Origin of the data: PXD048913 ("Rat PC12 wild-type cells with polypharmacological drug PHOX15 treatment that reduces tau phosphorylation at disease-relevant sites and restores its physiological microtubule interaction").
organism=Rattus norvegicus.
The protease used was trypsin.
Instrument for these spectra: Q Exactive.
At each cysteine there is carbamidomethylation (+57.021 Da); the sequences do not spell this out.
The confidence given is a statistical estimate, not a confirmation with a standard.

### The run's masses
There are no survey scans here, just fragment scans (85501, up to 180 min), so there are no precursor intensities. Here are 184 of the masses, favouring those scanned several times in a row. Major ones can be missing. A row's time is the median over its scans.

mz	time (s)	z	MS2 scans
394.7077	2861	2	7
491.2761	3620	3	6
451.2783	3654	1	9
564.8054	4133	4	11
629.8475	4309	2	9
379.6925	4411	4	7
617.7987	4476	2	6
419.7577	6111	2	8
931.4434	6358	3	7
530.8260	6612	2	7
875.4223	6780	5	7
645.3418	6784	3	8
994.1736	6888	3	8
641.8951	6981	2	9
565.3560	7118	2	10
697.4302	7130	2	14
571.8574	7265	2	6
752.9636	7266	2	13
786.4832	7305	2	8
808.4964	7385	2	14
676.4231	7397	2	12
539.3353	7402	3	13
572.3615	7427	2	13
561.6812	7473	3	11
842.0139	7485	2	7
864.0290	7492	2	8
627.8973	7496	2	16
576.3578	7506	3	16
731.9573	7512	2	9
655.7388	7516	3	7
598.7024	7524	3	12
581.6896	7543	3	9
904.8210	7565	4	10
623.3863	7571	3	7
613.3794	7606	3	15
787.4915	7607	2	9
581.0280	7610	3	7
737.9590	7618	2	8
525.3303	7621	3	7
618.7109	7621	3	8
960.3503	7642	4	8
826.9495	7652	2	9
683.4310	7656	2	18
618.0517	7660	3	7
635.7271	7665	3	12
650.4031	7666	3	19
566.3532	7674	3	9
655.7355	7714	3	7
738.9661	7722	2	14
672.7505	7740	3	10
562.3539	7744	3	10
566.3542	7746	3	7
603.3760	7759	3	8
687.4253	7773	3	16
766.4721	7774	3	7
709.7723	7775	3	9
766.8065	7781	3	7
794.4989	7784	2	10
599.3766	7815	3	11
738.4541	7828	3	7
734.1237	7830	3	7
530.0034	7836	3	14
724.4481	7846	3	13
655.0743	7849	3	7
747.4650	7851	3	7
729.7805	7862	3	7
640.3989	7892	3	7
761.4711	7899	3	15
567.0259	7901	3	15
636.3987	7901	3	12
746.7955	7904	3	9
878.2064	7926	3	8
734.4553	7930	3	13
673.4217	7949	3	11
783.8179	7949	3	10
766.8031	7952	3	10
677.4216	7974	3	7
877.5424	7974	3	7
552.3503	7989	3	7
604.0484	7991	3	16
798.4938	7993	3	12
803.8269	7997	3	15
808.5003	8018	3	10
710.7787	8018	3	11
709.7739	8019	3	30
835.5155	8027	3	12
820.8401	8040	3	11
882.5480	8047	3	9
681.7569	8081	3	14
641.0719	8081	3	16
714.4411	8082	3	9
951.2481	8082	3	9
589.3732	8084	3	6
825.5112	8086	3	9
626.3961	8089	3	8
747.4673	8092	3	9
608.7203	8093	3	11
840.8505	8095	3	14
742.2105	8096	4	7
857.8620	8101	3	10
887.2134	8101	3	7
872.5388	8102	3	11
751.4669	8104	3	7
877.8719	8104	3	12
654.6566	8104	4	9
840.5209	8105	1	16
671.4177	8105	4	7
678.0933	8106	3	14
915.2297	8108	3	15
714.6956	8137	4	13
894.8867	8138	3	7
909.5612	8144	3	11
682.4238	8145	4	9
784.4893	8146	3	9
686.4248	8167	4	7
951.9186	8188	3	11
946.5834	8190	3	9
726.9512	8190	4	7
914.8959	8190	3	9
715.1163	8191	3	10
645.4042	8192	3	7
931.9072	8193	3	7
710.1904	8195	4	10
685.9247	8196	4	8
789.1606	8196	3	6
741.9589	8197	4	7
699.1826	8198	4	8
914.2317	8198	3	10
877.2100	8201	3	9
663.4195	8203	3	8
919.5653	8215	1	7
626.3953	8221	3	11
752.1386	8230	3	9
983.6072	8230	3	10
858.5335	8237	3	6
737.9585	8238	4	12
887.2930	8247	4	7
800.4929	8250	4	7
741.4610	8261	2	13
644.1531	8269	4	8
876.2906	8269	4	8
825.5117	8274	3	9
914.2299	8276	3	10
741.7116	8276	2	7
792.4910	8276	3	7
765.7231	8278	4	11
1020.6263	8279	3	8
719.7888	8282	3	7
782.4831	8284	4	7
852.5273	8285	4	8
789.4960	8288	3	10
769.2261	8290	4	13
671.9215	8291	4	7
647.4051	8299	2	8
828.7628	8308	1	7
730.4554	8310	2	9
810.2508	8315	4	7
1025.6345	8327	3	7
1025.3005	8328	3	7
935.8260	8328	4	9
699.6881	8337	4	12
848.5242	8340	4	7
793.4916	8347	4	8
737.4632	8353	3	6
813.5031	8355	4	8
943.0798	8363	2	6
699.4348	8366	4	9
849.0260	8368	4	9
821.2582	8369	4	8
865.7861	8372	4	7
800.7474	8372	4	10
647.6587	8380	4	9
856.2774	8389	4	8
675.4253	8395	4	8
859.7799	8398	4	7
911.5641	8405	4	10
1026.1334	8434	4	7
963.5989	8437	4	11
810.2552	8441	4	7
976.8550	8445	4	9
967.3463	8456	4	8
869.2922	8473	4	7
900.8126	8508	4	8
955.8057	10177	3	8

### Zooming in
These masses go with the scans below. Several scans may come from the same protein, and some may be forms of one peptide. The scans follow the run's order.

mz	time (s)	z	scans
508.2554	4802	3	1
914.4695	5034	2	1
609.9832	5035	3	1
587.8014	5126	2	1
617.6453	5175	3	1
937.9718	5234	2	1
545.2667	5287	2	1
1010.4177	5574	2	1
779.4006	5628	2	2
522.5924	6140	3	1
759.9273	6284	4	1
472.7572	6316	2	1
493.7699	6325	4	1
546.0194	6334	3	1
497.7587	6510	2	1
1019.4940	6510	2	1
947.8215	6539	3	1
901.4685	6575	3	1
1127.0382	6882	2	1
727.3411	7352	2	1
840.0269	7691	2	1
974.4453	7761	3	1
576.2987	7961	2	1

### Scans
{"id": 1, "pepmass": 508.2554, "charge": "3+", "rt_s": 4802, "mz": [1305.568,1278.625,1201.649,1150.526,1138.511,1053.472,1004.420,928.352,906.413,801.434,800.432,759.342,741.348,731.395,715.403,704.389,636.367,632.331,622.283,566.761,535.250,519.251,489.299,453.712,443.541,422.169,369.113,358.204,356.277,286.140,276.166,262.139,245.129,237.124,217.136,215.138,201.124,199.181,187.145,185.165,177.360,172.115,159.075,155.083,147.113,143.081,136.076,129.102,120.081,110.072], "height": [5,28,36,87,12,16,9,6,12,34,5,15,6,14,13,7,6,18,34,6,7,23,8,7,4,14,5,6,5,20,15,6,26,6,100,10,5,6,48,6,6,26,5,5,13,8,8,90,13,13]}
Peptide call: MIKPFFHSLCDK (very high, 99%)
Source protein: Thioredoxin (Txn, P11232)
Interpreted peaks: H immonium 110.072 | F immonium 120.081 | y1-H2O 129.102 | y1 147.113 | int(SL) 201.124 | a2 217.136 | b2 245.129 | y2 262.139 | y3 422.169 | y7²⁺ 453.712 | y4 535.250 | y9-H2O²⁺ 566.761 | y5 622.283 | y6-H2O 741.348 | y6 759.342 | y7 906.413 | y8 1053.472 | y9 1150.526 | y10 1278.625

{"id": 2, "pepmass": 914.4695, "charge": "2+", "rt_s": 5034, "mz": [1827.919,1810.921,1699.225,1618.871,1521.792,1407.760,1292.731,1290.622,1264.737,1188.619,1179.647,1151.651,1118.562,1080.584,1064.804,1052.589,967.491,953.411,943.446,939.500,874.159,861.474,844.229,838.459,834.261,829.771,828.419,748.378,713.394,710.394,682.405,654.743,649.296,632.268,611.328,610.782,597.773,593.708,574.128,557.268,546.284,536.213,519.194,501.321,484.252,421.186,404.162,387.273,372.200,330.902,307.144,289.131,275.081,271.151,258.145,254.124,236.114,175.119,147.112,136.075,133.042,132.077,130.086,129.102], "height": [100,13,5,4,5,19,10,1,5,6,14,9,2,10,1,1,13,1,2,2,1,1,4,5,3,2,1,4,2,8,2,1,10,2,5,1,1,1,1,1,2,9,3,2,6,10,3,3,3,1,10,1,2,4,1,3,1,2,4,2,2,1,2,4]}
Peptide call: NRTPAAVQELVLDNCK (very high, 99%)
Source protein: Acidic leucine-rich nuclear phosphoprotein 32 family member B (Anp32b, Q9EST6)
Interpreted peaks: y1-H2O 129.102 | y1-NH3 130.086 | C(cam) immonium 133.042 | y1 147.112 | b2-NH3 254.124 | b2 271.151 | int(NC) 275.081 | y2-H2O 289.131 | y2 307.144 | b3 372.200 | y3-NH3 404.162 | y3 421.186 | b9²⁺ 484.252 | y4-NH3 519.194 | y4 536.213 | b6 611.328 | y5-NH3 632.268 | y5 649.296 | b7 710.394 | b8 838.459 | a9 939.500 | b9 967.491 | a10 1052.589 | b10 1080.584 | y9 1118.562 | a11 1151.651 | b11 1179.647 | a12 1264.737 | b12 1292.731 | b13 1407.760 | b14 1521.792

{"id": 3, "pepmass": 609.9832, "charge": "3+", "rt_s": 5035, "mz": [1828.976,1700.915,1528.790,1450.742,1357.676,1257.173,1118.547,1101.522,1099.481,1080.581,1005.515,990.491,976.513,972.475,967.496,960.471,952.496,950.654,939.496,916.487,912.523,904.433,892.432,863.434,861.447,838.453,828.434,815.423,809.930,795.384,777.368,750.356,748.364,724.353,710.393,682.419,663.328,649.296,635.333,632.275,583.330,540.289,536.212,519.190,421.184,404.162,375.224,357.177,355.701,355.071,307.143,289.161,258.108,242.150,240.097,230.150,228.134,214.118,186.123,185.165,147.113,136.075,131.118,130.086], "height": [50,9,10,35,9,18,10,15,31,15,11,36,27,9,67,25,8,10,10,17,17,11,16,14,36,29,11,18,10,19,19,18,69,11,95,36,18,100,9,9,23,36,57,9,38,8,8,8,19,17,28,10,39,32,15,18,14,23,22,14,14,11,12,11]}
The same neutral mass as scan 2, in a different charge state and at about the same time. The peaks in common include that scan's b9, b10, y1, y2, y3, y4, y5 and y9.
Peptide call: NRTPAAVQELVLDNCK (very high, 99%)
Source protein: Acidic leucine-rich nuclear phosphoprotein 32 family member B (Anp32b, Q9EST6)
Interpreted peaks: y1-NH3 130.086 | y1 147.113 | int(VQ) 228.134 | int(QE-H2O) 240.097 | int(AAV) 242.150 | int(QE) 258.108 | y2 307.143 | b7²⁺ 355.701 | int(VQE) 357.177 | y3-NH3 404.162 | y3 421.184 | y4-NH3 519.190 | y4 536.212 | b5 540.289 | y5-NH3 632.275 | y5 649.296 | b7 710.393 | y6 748.364 | b8 838.453 | y7 861.447 | a9 939.496 | b9 967.496 | y8-H2O 972.475 | y8 990.491 | b10 1080.581 | y9-NH3 1101.522 | y9 1118.547

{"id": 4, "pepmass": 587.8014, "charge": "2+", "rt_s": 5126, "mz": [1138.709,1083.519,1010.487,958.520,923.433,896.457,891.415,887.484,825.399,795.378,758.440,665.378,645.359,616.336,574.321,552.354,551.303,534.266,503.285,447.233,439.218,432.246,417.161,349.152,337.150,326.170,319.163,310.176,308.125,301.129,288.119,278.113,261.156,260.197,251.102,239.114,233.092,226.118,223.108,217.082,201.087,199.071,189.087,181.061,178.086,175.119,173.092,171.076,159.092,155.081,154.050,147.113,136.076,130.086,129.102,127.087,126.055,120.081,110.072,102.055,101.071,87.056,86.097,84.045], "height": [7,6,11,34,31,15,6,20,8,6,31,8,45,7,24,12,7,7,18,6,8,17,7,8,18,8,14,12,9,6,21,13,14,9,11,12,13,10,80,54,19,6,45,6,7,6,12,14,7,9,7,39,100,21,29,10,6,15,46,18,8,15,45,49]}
Peptide call: SEAELAAALGDK (very high, 99%)
Source protein: Lamin B2 (Lmnb2, D3ZLC1)
Interpreted peaks: E-H2O immonium 84.045 | L/I immonium 86.097 | E immonium 102.055 | y1-H2O 129.102 | y1-NH3 130.086 | y1 147.113 | a2 189.087 | b2-H2O 199.071 | b2 217.082 | b3 288.119 | y3 319.163 | b4 417.161 | y4 432.246 | y5 503.285 | y6 574.321 | y7 645.359 | y8 758.440 | y9 887.484 | y10 958.520 | b11-H2O 1010.487

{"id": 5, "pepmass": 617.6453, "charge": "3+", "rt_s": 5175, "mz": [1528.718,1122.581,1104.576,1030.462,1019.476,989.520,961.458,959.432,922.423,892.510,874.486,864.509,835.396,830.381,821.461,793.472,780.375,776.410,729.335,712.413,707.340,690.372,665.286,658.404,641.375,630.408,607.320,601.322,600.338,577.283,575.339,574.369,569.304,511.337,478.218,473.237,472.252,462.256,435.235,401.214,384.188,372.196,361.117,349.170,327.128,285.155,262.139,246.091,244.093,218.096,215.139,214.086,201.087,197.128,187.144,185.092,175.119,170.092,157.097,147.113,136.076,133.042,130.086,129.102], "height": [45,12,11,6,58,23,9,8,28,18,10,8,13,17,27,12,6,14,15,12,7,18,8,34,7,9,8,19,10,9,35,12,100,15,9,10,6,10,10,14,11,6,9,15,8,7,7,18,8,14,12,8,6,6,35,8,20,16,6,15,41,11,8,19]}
Peptide call: RLLQFYAETCPAPER (very high, 99%)
Source protein: Unconventional myosin-Ic (Myo1c, Q63355)
Interpreted peaks: C(cam) immonium 133.042 | Y immonium 136.076 | y1 175.119 | y5²⁺ 285.155 | y3-NH3 384.188 | y3 401.214 | y4 472.252 | b4 511.337 | y5 569.304 | a5 630.408 | b5-NH3 641.375 | b5 658.404 | y6 729.335 | a6 793.472 | b6 821.461 | y7 830.381 | a7 864.509 | b7-H2O 874.486 | b7 892.510 | y8 959.432 | y9 1030.462 | b9-H2O 1104.576

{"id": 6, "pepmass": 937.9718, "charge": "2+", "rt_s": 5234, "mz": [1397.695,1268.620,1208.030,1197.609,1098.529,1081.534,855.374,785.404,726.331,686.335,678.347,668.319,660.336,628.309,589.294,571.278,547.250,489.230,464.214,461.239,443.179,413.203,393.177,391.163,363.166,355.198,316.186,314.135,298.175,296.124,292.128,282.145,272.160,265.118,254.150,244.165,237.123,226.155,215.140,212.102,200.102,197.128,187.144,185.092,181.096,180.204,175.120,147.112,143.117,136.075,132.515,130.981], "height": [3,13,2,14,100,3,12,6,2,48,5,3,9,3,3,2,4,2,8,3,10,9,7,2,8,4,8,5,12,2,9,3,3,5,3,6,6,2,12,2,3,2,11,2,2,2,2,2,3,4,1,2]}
Peptide call: TITYQAVPSEVPSEEPK (very high, 99%)
Source protein: Eukaryotic translation initiation factor 2A (Eif2a, A0A8I6GH40)
Interpreted peaks: Y immonium 136.075 | y1 147.112 | int(PS) 185.092 | a2 187.144 | b2-H2O 197.128 | int(QA) 200.102 | b2 215.140 | y2-H2O 226.155 | int(TY-CO) 237.123 | y2 244.165 | int(TY) 265.118 | int(YQ) 292.128 | int(PSE-H2O) 296.124 | b3-H2O 298.175 | int(PSE) 314.135 | b3 316.186 | y3-H2O 355.198 | int(YQA) 363.166 | int(TYQ) 393.177 | int(VPSE) 413.203 | int(PSEE) 443.179 | b4-H2O 461.239 | int(TYQA) 464.214 | y5-H2O 571.278 | b6-H2O 660.336 | y6-H2O 668.319 | b6 678.347 | y6 686.335 | y7 785.404 | y10 1098.529 | y11 1197.609 | y12 1268.620

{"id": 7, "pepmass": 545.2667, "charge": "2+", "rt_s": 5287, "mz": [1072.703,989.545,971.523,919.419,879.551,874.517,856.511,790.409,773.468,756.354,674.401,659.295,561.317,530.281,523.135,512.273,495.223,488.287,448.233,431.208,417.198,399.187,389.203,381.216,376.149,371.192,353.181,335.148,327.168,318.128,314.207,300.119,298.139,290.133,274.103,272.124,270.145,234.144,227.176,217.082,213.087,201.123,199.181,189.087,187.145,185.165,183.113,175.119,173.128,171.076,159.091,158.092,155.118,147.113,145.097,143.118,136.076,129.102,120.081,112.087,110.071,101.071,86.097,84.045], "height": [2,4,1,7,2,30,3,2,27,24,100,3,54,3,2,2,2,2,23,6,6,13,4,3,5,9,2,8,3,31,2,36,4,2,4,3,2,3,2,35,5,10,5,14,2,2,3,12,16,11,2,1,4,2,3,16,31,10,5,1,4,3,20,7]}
Peptide call: AVYPDYFSK (moderate, 80%) or none of these (very low, 20%)
Source protein: NADH dehydrogenase [ubiquinone] 1 beta subcomplex subunit 9 (Ndufb9, B5DER0), if the peptide is right
Interpreted peaks: F immonium 120.081 | y1-H2O 129.102 | Y immonium 136.076 | a2 143.118 | y1 147.113 | y2 234.144 | y3 381.216 | y5 659.295 | y6 756.354 | y7 919.419
Another precursor seems to contribute: TDTVIILCR, charge 2, m/z 545.80; its peaks: y1 175.119 | b2 217.082 | b3 318.128 | y2 335.148 | b4 417.198 | y3 448.233 | b5 530.281 | y4 561.317 | y5 674.401 | y6 773.468 | y7 874.517 | y8 989.545

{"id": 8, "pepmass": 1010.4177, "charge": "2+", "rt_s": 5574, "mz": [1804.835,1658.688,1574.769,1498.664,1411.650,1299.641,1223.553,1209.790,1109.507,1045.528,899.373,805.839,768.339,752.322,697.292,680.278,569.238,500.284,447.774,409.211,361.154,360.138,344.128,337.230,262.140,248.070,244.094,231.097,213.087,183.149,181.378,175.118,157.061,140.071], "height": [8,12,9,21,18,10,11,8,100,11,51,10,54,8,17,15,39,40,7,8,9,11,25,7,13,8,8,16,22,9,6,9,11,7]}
Peptide call: ETMCSSTNPIMAQCFDK (very high, 99%)
Source protein: Unconventional myosin-Ic (Myo1c, Q63355)
Interpreted peaks: b2-H2O 213.087 | b2 231.097 | int(CS) 248.070 | y2 262.140 | b3-H2O 344.128 | y3 409.211 | y4 569.238 | y5-NH3 680.278 | y5 697.292 | y6 768.339 | y7 899.373 | y9 1109.507 | y10 1223.553 | y12 1411.650 | y13 1498.664 | y14 1658.688

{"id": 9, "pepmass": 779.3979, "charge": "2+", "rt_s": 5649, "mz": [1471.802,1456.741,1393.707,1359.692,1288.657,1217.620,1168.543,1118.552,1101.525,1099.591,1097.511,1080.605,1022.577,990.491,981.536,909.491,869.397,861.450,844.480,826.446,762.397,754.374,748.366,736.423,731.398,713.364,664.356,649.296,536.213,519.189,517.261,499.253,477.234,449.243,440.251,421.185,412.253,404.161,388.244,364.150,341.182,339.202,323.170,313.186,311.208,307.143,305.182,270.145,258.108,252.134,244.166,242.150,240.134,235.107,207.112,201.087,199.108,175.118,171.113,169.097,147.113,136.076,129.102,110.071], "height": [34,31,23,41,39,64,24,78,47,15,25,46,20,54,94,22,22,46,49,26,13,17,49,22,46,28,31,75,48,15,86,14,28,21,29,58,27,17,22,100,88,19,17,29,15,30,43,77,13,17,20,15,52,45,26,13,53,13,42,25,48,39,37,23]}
Compared with scan 2, the neutral mass is about 270.14 Da lighter. The peaks in common include scan 2's y1, y2, y3, y4, y5 and y9. Moved by the same mass: scan 2's b6 to 341.182 (b4 here), b7 to 440.251 (b5 here).
Peptide call: TPAAVQELVLDNCK (very high, 99%)
Source protein: Acidic leucine-rich nuclear phosphoprotein 32 family member B (Anp32b, Q9EST6)
Interpreted peaks: y1-H2O 129.102 | y1 147.113 | int(PA) 169.097 | a2 171.113 | b2 199.108 | int(PAA) 240.134 | a3 242.150 | b3-H2O 252.134 | int(QE) 258.108 | b3 270.145 | y2 307.143 | a4 313.186 | b4-H2O 323.170 | int(PAAV) 339.202 | b4 341.182 | y3-NH3 404.161 | a5 412.253 | y3 421.185 | b5 440.251 | y4-NH3 519.189 | y4 536.213 | y5 649.296 | y6 748.366 | y7 861.450 | y8 990.491 | y9-NH3 1101.525 | y9 1118.552 | y10 1217.620 | y11 1288.657 | y12 1359.692 | y13 1456.741

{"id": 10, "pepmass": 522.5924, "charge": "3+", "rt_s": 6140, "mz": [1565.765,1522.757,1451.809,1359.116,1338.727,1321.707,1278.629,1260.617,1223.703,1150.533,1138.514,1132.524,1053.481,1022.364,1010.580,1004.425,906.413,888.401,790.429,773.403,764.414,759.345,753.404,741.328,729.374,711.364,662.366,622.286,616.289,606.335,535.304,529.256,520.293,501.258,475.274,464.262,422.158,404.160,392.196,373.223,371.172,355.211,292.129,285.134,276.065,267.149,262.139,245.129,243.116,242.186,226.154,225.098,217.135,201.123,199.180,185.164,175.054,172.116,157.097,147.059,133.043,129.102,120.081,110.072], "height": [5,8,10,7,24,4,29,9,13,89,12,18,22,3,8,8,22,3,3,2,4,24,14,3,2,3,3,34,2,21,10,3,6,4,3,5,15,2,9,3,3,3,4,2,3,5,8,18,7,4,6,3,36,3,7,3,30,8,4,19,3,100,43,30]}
Relative to scan 1, the neutral mass is about 43.01 Da heavier. Recurring here: that scan's y2, y5, y6, y7, y8, y9 and y10.
Peptide call: (carb)-MIKPFFHSLCDK (high, 90%)
Source protein: Thioredoxin (Txn, P11232)
Interpreted peaks: H immonium 110.072 | F immonium 120.081 | y1-H2O 129.102 | C(cam) immonium 133.043 | a1 147.059 | b1 175.054 | int(SL) 201.123 | int(PF-CO) 217.135 | int(HS) 225.098 | int(KP) 226.154 | int(IK) 242.186 | int(PF) 245.129 | y2 262.139 | int(CD) 276.065 | int(FH) 285.134 | y6-H2O²⁺ 371.172 | int(KPF) 373.223 | int(PFF) 392.196 | y3-H2O 404.160 | int(KPFF) 520.293 | int(PFFH) 529.256 | int(PFFHS) 616.289 | y5 622.286 | int(PFFHSL) 729.374 | y6-H2O 741.328 | y6 759.345 | y7-H2O 888.401 | y7 906.413 | y8 1053.481 | y9-H2O 1132.524 | y9 1150.533 | y10-H2O 1260.617 | y10 1278.629 | precursor 1565.765

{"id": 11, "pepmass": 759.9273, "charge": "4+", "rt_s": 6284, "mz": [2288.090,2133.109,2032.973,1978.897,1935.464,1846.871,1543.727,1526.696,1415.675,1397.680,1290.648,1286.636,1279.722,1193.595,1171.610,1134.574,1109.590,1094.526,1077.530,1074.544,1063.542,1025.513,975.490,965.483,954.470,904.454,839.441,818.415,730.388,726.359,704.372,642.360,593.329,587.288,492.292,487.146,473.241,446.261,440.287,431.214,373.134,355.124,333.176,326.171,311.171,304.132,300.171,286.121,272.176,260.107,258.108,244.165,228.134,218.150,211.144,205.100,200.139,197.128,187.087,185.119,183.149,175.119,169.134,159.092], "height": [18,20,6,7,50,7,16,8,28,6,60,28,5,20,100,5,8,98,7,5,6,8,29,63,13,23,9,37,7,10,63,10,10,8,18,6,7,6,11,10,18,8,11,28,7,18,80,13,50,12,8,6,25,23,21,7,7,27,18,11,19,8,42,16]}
Peptide call: LGVPLLPLTPAVYHGAAEKPIEQPIQER (low, 60%) or none of these (low, 40%)
Source protein: Acyl-CoA synthetase family member 3 (Acsf3, D3ZUX7), if the peptide is right
Interpreted peaks: y1 175.119 | y5 642.360 | y9 1109.590 | y19 2133.109
Another precursor seems to contribute: LWMATMQEDPVASSHFIDAK, charge 3, m/z 759.69; its peaks: y2 218.150 | b2 300.171 | y3 333.176 | b3 431.214 | y4 446.261 | y5 593.329 | y6 730.388 | y8 904.454 | y9 975.490 | y11 1171.610 | y12 1286.636 | y13 1415.675 | y17 1846.871

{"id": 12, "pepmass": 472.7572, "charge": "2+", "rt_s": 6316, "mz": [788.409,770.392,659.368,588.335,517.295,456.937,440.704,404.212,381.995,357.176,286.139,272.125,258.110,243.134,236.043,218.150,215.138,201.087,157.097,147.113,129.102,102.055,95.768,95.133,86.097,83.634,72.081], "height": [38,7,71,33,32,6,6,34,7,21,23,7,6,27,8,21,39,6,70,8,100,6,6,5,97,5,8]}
Peptide call: PSTAALQEK (very high, 99%)
Source protein: Coiled-coil alpha-helical rod protein 1 (Hcr, A6KTB5)
Interpreted peaks: L/I immonium 86.097 | E immonium 102.055 | y1-H2O 129.102 | y1 147.113 | a2 157.097 | int(QE) 258.110 | b3 286.139 | b4 357.176 | y3 404.212 | y4 517.295 | y5 588.335 | y6 659.368

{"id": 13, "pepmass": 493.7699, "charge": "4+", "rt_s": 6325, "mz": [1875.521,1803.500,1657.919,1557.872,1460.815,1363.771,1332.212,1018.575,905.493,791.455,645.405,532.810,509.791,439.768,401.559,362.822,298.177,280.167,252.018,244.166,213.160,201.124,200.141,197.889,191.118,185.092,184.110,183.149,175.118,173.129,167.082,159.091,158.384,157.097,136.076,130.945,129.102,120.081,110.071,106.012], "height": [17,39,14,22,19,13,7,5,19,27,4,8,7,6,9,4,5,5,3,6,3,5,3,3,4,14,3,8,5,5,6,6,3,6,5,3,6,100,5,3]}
Peptide call: EGDLPPLWWHIVTRPR (high, 90%)
Source protein: NADH dehydrogenase [ubiquinone] 1 beta subcomplex subunit 9 (Ndufb9, B5DER0)
Interpreted peaks: H immonium 110.071 | W immonium 159.091 | y1 175.118 | y7²⁺ 439.768 | y8²⁺ 532.810 | y10 1363.771 | y11 1460.815 | y12 1557.872

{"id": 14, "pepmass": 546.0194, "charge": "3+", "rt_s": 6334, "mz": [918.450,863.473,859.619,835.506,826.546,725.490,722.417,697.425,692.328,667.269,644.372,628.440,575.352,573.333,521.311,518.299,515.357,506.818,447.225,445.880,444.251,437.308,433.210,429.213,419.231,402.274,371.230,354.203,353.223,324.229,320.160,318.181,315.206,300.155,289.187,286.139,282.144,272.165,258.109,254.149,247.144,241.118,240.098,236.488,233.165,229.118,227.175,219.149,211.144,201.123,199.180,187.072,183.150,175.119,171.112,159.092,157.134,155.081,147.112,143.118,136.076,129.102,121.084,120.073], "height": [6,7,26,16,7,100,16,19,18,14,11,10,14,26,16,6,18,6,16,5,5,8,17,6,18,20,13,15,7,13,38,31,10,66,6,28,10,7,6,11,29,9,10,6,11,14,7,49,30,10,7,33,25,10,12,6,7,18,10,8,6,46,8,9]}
Peptide call: LAKPLSSLTPLILAAK (very high, 99%)
Source protein: Serine/threonine-protein kinase PAK 2 (Pak2, Q64303) (or a close relative)
Interpreted peaks: y1-H2O 129.102 | y1 147.112 | a2 157.134 | y2-NH3 201.123 | y3-NH3 272.165 | y3 289.187 | y4 402.274 | y5 515.357 | y6 628.440 | b7 697.425 | y7 725.490 | y8 826.546

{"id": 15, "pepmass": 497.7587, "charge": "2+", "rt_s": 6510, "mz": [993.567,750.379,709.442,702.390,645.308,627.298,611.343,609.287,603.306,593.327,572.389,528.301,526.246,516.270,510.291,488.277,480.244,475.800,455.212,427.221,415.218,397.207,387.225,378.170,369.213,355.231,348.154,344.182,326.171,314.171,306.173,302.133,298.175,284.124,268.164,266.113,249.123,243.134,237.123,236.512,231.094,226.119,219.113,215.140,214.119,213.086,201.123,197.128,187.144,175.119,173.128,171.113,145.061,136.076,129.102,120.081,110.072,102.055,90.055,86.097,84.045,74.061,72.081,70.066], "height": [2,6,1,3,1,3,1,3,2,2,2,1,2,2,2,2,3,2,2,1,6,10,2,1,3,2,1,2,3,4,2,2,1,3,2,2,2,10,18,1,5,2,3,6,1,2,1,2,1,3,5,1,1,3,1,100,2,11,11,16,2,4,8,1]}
Peptide call: LEATITEFA (very high, 99%)
Source protein: Thioredoxin (Txn, P11232)
Interpreted peaks: T immonium 74.061 | E-H2O immonium 84.045 | L/I immonium 86.097 | y1 90.055 | E immonium 102.055 | F immonium 120.081 | a2 215.140 | y2-H2O 219.113 | y2 237.123 | b2 243.134 | int(EAT-H2O) 284.124 | int(EAT) 302.133 | b3 314.171 | int(ITE-H2O) 326.171 | int(ITE) 344.182 | y3-H2O 348.154 | a4 387.225 | b4-H2O 397.207 | b4 415.218 | b5-H2O 510.291 | b5 528.301 | b6-H2O 611.343

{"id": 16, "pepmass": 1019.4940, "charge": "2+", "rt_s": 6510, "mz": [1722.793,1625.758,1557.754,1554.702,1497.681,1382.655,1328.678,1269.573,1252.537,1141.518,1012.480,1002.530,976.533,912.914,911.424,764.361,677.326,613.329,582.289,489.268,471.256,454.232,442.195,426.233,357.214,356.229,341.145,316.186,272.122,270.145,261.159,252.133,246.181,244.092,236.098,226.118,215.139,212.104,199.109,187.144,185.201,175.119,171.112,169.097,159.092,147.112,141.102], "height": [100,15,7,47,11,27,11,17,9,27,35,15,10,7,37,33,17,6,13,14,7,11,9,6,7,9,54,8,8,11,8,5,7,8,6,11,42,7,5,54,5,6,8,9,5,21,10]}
Peptide call: TLTPAGDLQETFSGMDQVK (very high, 99%)
Source protein: Presequence protease, mitochondrial (Pitrm1, A0A0G2K6D5)
Interpreted peaks: int(PA-CO) 141.102 | y1 147.112 | int(PA) 169.097 | int(TP-CO) 171.112 | a2 187.144 | int(TP) 199.109 | b2 215.139 | int(PAG) 226.118 | int(DQ) 244.092 | y2 246.181 | int(TPA-H2O) 252.133 | int(TPA) 270.145 | b3 316.186 | int(PAGD) 341.145 | y3-H2O 356.229 | y3-NH3 357.214 | y4-H2O 471.256 | y4 489.268 | int(PAGDLQ) 582.289 | y6 677.326 | y7 764.361 | y8 911.424 | y9 1012.480 | y10 1141.518 | y11-NH3 1252.537 | y11 1269.573 | y12 1382.655 | y13 1497.681 | y14 1554.702 | y15 1625.758 | y16 1722.793

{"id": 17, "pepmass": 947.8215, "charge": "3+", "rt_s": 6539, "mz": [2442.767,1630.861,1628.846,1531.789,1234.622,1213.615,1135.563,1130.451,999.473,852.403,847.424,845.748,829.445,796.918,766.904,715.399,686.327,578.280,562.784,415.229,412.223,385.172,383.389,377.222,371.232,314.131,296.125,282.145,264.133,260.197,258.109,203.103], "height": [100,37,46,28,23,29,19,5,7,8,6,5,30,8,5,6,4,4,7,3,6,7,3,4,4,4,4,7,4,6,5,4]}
Peptide call: TTSKPSINPSEAPPSIVNEDFLQELK (high, 90%)
Source protein: Alkyldihydroxyacetonephosphate synthase, peroxisomal (Agps, Q9EQR2)
Interpreted peaks: b2 203.103 | int(QE) 258.109 | y2 260.197 | int(PPS-H2O) 264.133 | int(PPS) 282.145 | y3-H2O 371.232 | int(PSEA) 385.172 | b8²⁺ 415.229 | b11-H2O²⁺ 562.784 | b7 715.399 | b8 829.445 | y9 1135.563 | b12 1213.615 | y10 1234.622 | y13 1531.789 | y14 1628.846

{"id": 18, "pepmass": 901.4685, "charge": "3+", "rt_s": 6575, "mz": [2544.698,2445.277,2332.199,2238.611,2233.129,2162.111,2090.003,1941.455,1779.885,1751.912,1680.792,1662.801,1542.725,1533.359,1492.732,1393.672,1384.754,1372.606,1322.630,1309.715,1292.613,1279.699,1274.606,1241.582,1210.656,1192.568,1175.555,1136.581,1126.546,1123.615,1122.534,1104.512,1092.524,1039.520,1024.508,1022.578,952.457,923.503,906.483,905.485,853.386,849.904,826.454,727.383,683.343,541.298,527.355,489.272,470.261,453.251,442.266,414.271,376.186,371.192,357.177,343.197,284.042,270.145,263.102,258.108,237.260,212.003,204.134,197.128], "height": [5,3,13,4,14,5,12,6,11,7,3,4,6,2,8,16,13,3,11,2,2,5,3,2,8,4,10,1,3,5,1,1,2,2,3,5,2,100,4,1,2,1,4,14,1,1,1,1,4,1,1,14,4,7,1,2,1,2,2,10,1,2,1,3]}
Peptide call: GAEIVADTFRDFAVSTVPVSGASHLR (very high, 99%)
Source protein: Putative hydrolase DDAH2 (Ddah2, Q6MG60)
Interpreted peaks: int(VP) 197.128 | b3 258.108 | int(DF) 263.102 | a4 343.197 | b4 371.192 | a5 442.266 | y9-H2O²⁺ 453.251 | b5 470.261 | b6 541.298 | y7 727.383 | y8 826.454 | y9-H2O 905.485 | y9-NH3 906.483 | y9 923.503 | y10 1022.578 | y11 1123.615 | b11 1175.555 | y12 1210.656 | y13 1309.715 | b12 1322.630 | b13 1393.672 | b14 1492.732 | b16-H2O 1662.801 | b17 1779.885 | y20 2162.111 | y21 2233.129 | y22 2332.199 | y23 2445.277

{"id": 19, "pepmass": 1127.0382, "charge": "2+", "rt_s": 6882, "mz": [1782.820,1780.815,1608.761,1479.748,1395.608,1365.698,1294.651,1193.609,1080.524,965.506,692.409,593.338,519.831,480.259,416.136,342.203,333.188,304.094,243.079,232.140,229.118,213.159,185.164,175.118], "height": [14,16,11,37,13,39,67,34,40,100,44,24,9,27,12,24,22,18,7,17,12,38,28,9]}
Peptide call: IVEMGDENATLDGTDVLFTGR (very high, 99%)
Source protein: Putative hydrolase DDAH2 (Ddah2, Q6MG60)
Interpreted peaks: y1 175.118 | a2 185.164 | b2 213.159 | int(VE) 229.118 | y2 232.140 | int(MGD) 304.094 | y3 333.188 | b3 342.203 | y4 480.259 | y5 593.338 | y6 692.409 | y9 965.506 | y10 1080.524 | y11 1193.609 | y12 1294.651 | y13 1365.698 | y14 1479.748 | y15 1608.761 | y17 1780.815

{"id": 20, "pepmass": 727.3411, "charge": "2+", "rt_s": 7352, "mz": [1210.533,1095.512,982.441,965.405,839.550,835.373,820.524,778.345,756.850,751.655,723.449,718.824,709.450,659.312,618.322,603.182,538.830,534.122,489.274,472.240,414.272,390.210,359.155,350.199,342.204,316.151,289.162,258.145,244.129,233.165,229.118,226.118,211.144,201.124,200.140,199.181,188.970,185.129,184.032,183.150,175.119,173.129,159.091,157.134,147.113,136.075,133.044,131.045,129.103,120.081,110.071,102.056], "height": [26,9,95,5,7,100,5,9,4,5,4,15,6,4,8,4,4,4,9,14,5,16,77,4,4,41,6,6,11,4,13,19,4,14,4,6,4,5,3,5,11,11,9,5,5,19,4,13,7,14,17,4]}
Peptide call: (carb)-SLDLFGCEVTNR (high, 90%)
Source protein: Acidic leucine-rich nuclear phosphoprotein 32 family member B (Anp32b, Q9EST6)
Interpreted peaks: E immonium 102.056 | F immonium 120.081 | b1 131.045 | C(cam) immonium 133.044 | int(VT-CO) 173.129 | y1 175.119 | int(VT) 201.124 | b2-H2O 226.118 | int(LD) 229.118 | b2 244.129 | y2 289.162 | int(LDL) 342.204 | b3 359.155 | y3 390.210 | b4 472.240 | y4 489.274 | y5 618.322 | precursor-NH3²⁺ 718.824 | y6 778.345 | y7 835.373 | b8 965.405 | y8 982.441

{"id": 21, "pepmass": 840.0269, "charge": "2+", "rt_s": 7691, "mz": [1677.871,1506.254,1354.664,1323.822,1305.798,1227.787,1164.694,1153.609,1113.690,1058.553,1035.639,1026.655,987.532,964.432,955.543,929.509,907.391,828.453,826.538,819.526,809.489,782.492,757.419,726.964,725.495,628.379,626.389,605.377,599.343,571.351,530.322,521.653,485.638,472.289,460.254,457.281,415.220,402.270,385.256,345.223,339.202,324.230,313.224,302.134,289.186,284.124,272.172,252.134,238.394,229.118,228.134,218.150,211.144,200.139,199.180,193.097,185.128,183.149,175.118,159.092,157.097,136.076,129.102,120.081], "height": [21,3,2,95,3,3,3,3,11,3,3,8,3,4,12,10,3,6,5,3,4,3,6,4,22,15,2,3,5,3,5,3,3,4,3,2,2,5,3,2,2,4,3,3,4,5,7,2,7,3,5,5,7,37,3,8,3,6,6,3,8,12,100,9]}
Relative to scan 14, this peptide measures about 43.00 Da heavier. Recurring here: scan 14's y3, y4, y7 and y8.
Peptide call: (carb)-LAKPLSSLTPLILAAK (high, 90%)
Source protein: Serine/threonine-protein kinase PAK 2 (Pak2, Q64303) (or a close relative)
Interpreted peaks: a1 129.102 | b1 157.097 | int(PL-CO) 183.149 | int(LA) 185.128 | a2 200.139 | int(PL) 211.144 | y2 218.150 | b2 228.134 | y3 289.186 | int(PLI) 324.230 | b3-NH3 339.202 | y4 402.270 | int(PLSSLT) 599.343 | y12-NH3²⁺ 605.377 | y7 725.495 | y8 826.538 | y10 1026.655 | y11 1113.690 | b11 1164.694 | y13 1323.822

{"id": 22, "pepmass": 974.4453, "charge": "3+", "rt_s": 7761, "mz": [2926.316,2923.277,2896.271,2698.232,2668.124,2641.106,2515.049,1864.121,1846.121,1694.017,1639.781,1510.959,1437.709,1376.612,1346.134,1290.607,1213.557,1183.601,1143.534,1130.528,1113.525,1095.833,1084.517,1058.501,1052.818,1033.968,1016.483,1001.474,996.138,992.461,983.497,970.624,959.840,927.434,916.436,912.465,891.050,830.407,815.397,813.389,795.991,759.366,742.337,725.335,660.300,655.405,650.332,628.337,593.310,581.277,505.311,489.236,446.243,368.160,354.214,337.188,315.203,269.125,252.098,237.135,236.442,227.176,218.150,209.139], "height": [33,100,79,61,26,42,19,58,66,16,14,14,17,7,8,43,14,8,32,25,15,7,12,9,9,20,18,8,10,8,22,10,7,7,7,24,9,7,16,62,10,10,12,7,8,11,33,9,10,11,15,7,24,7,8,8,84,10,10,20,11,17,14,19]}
Peptide call: NGPIYDVAWNPSSTEFCAVYGFMPAK (very high, 99%)
Source protein: Eukaryotic translation initiation factor 2A (Eif2a, A0A8I6GH40)
Interpreted peaks: y2 218.150 | b3-NH3 252.098 | b3 269.125 | y3 315.203 | int(YGF) 368.160 | y4 446.243 | int(PIYD) 489.236 | y5 593.310 | y6 650.332 | b6 660.300 | b7-NH3 742.337 | b7 759.366 | y7 813.389 | b8 830.407 | y8 912.465 | y9 983.497 | b9 1016.483 | b10 1130.528 | y10 1143.534 | y11 1290.607

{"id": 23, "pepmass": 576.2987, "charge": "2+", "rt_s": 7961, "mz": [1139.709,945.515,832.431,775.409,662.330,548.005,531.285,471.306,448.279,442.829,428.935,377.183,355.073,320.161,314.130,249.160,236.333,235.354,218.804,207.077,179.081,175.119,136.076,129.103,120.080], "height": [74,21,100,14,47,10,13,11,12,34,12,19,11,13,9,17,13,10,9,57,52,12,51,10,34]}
Peptide call: (carb)-YLGLMENLR (high, 90%)
Source protein: Unconventional myosin-Ic (Myo1c, Q63355)
Interpreted peaks: Y immonium 136.076 | y1 175.119 | a1 179.081 | b1 207.077 | b2 320.161 | b3 377.183 | y4 531.285 | y5 662.330 | y6 775.409 | y7 832.431 | y8 945.515

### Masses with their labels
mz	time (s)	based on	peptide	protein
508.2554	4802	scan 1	MIKPFFHSLCDK	Txn
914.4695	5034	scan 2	NRTPAAVQELVLDNCK	Anp32b
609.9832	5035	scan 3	NRTPAAVQELVLDNCK	Anp32b
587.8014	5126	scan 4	SEAELAAALGDK	Lmnb2
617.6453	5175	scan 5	RLLQFYAETCPAPER	Myo1c
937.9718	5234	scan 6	TITYQAVPSEVPSEEPK	Eif2a
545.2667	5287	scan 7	AVYPDYFSK (uncertain)	Ndufb9, if the peptide is right
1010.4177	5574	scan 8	ETMCSSTNPIMAQCFDK	Myo1c
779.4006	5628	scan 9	TPAAVQELVLDNCK	Anp32b
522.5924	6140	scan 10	(carb)-MIKPFFHSLCDK	Txn
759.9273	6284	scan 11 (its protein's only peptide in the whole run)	LGVPLLPLTPAVYHGAAEKPIEQPIQER (uncertain)	Acsf3, if the peptide is right (rests on one peptide)
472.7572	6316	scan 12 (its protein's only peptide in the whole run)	PSTAALQEK	Hcr (rests on one peptide)
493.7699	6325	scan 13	EGDLPPLWWHIVTRPR	Ndufb9
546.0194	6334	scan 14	LAKPLSSLTPLILAAK	Pak2 (or a close relative)
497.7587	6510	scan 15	LEATITEFA	Txn
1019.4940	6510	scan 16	TLTPAGDLQETFSGMDQVK	Pitrm1
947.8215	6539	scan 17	TTSKPSINPSEAPPSIVNEDFLQELK	Agps
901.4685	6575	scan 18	GAEIVADTFRDFAVSTVPVSGASHLR	Ddah2
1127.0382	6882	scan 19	IVEMGDENATLDGTDVLFTGR	Ddah2
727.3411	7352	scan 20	(carb)-SLDLFGCEVTNR	Anp32b
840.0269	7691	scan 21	(carb)-LAKPLSSLTPLILAAK	Pak2 (or a close relative)
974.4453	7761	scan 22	NGPIYDVAWNPSSTEFCAVYGFMPAK	Eif2a
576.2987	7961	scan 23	(carb)-YLGLMENLR	Myo1c

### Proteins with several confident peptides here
- Scans 1, 10 and 15: 2 peptides of Thioredoxin (Txn, P11232). These scans cover residues 37-48 and 97-105 of its 105 residues.
- Scans 2, 3, 9 and 20: 3 peptides of Acidic leucine-rich nuclear phosphoprotein 32 family member B (Anp32b, Q9EST6). These scans cover residues 13-28 and 117-128 of its 272 residues.
- Scans 5, 8 and 23: 3 peptides of Unconventional myosin-Ic (Myo1c, Q63355). These scans cover residues 133-147, 553-569 and 629-637 of its 1044 residues.
- Scans 6 and 22: 2 peptides of Eukaryotic translation initiation factor 2A (Eif2a, A0A8I6GH40). These scans cover residues 320-345 and 472-488 of its 628 residues.
- Scans 18 and 19: 2 peptides of Putative hydrolase DDAH2 (Ddah2, Q6MG60). These scans cover residues 114-134 and 148-173 of its 285 residues.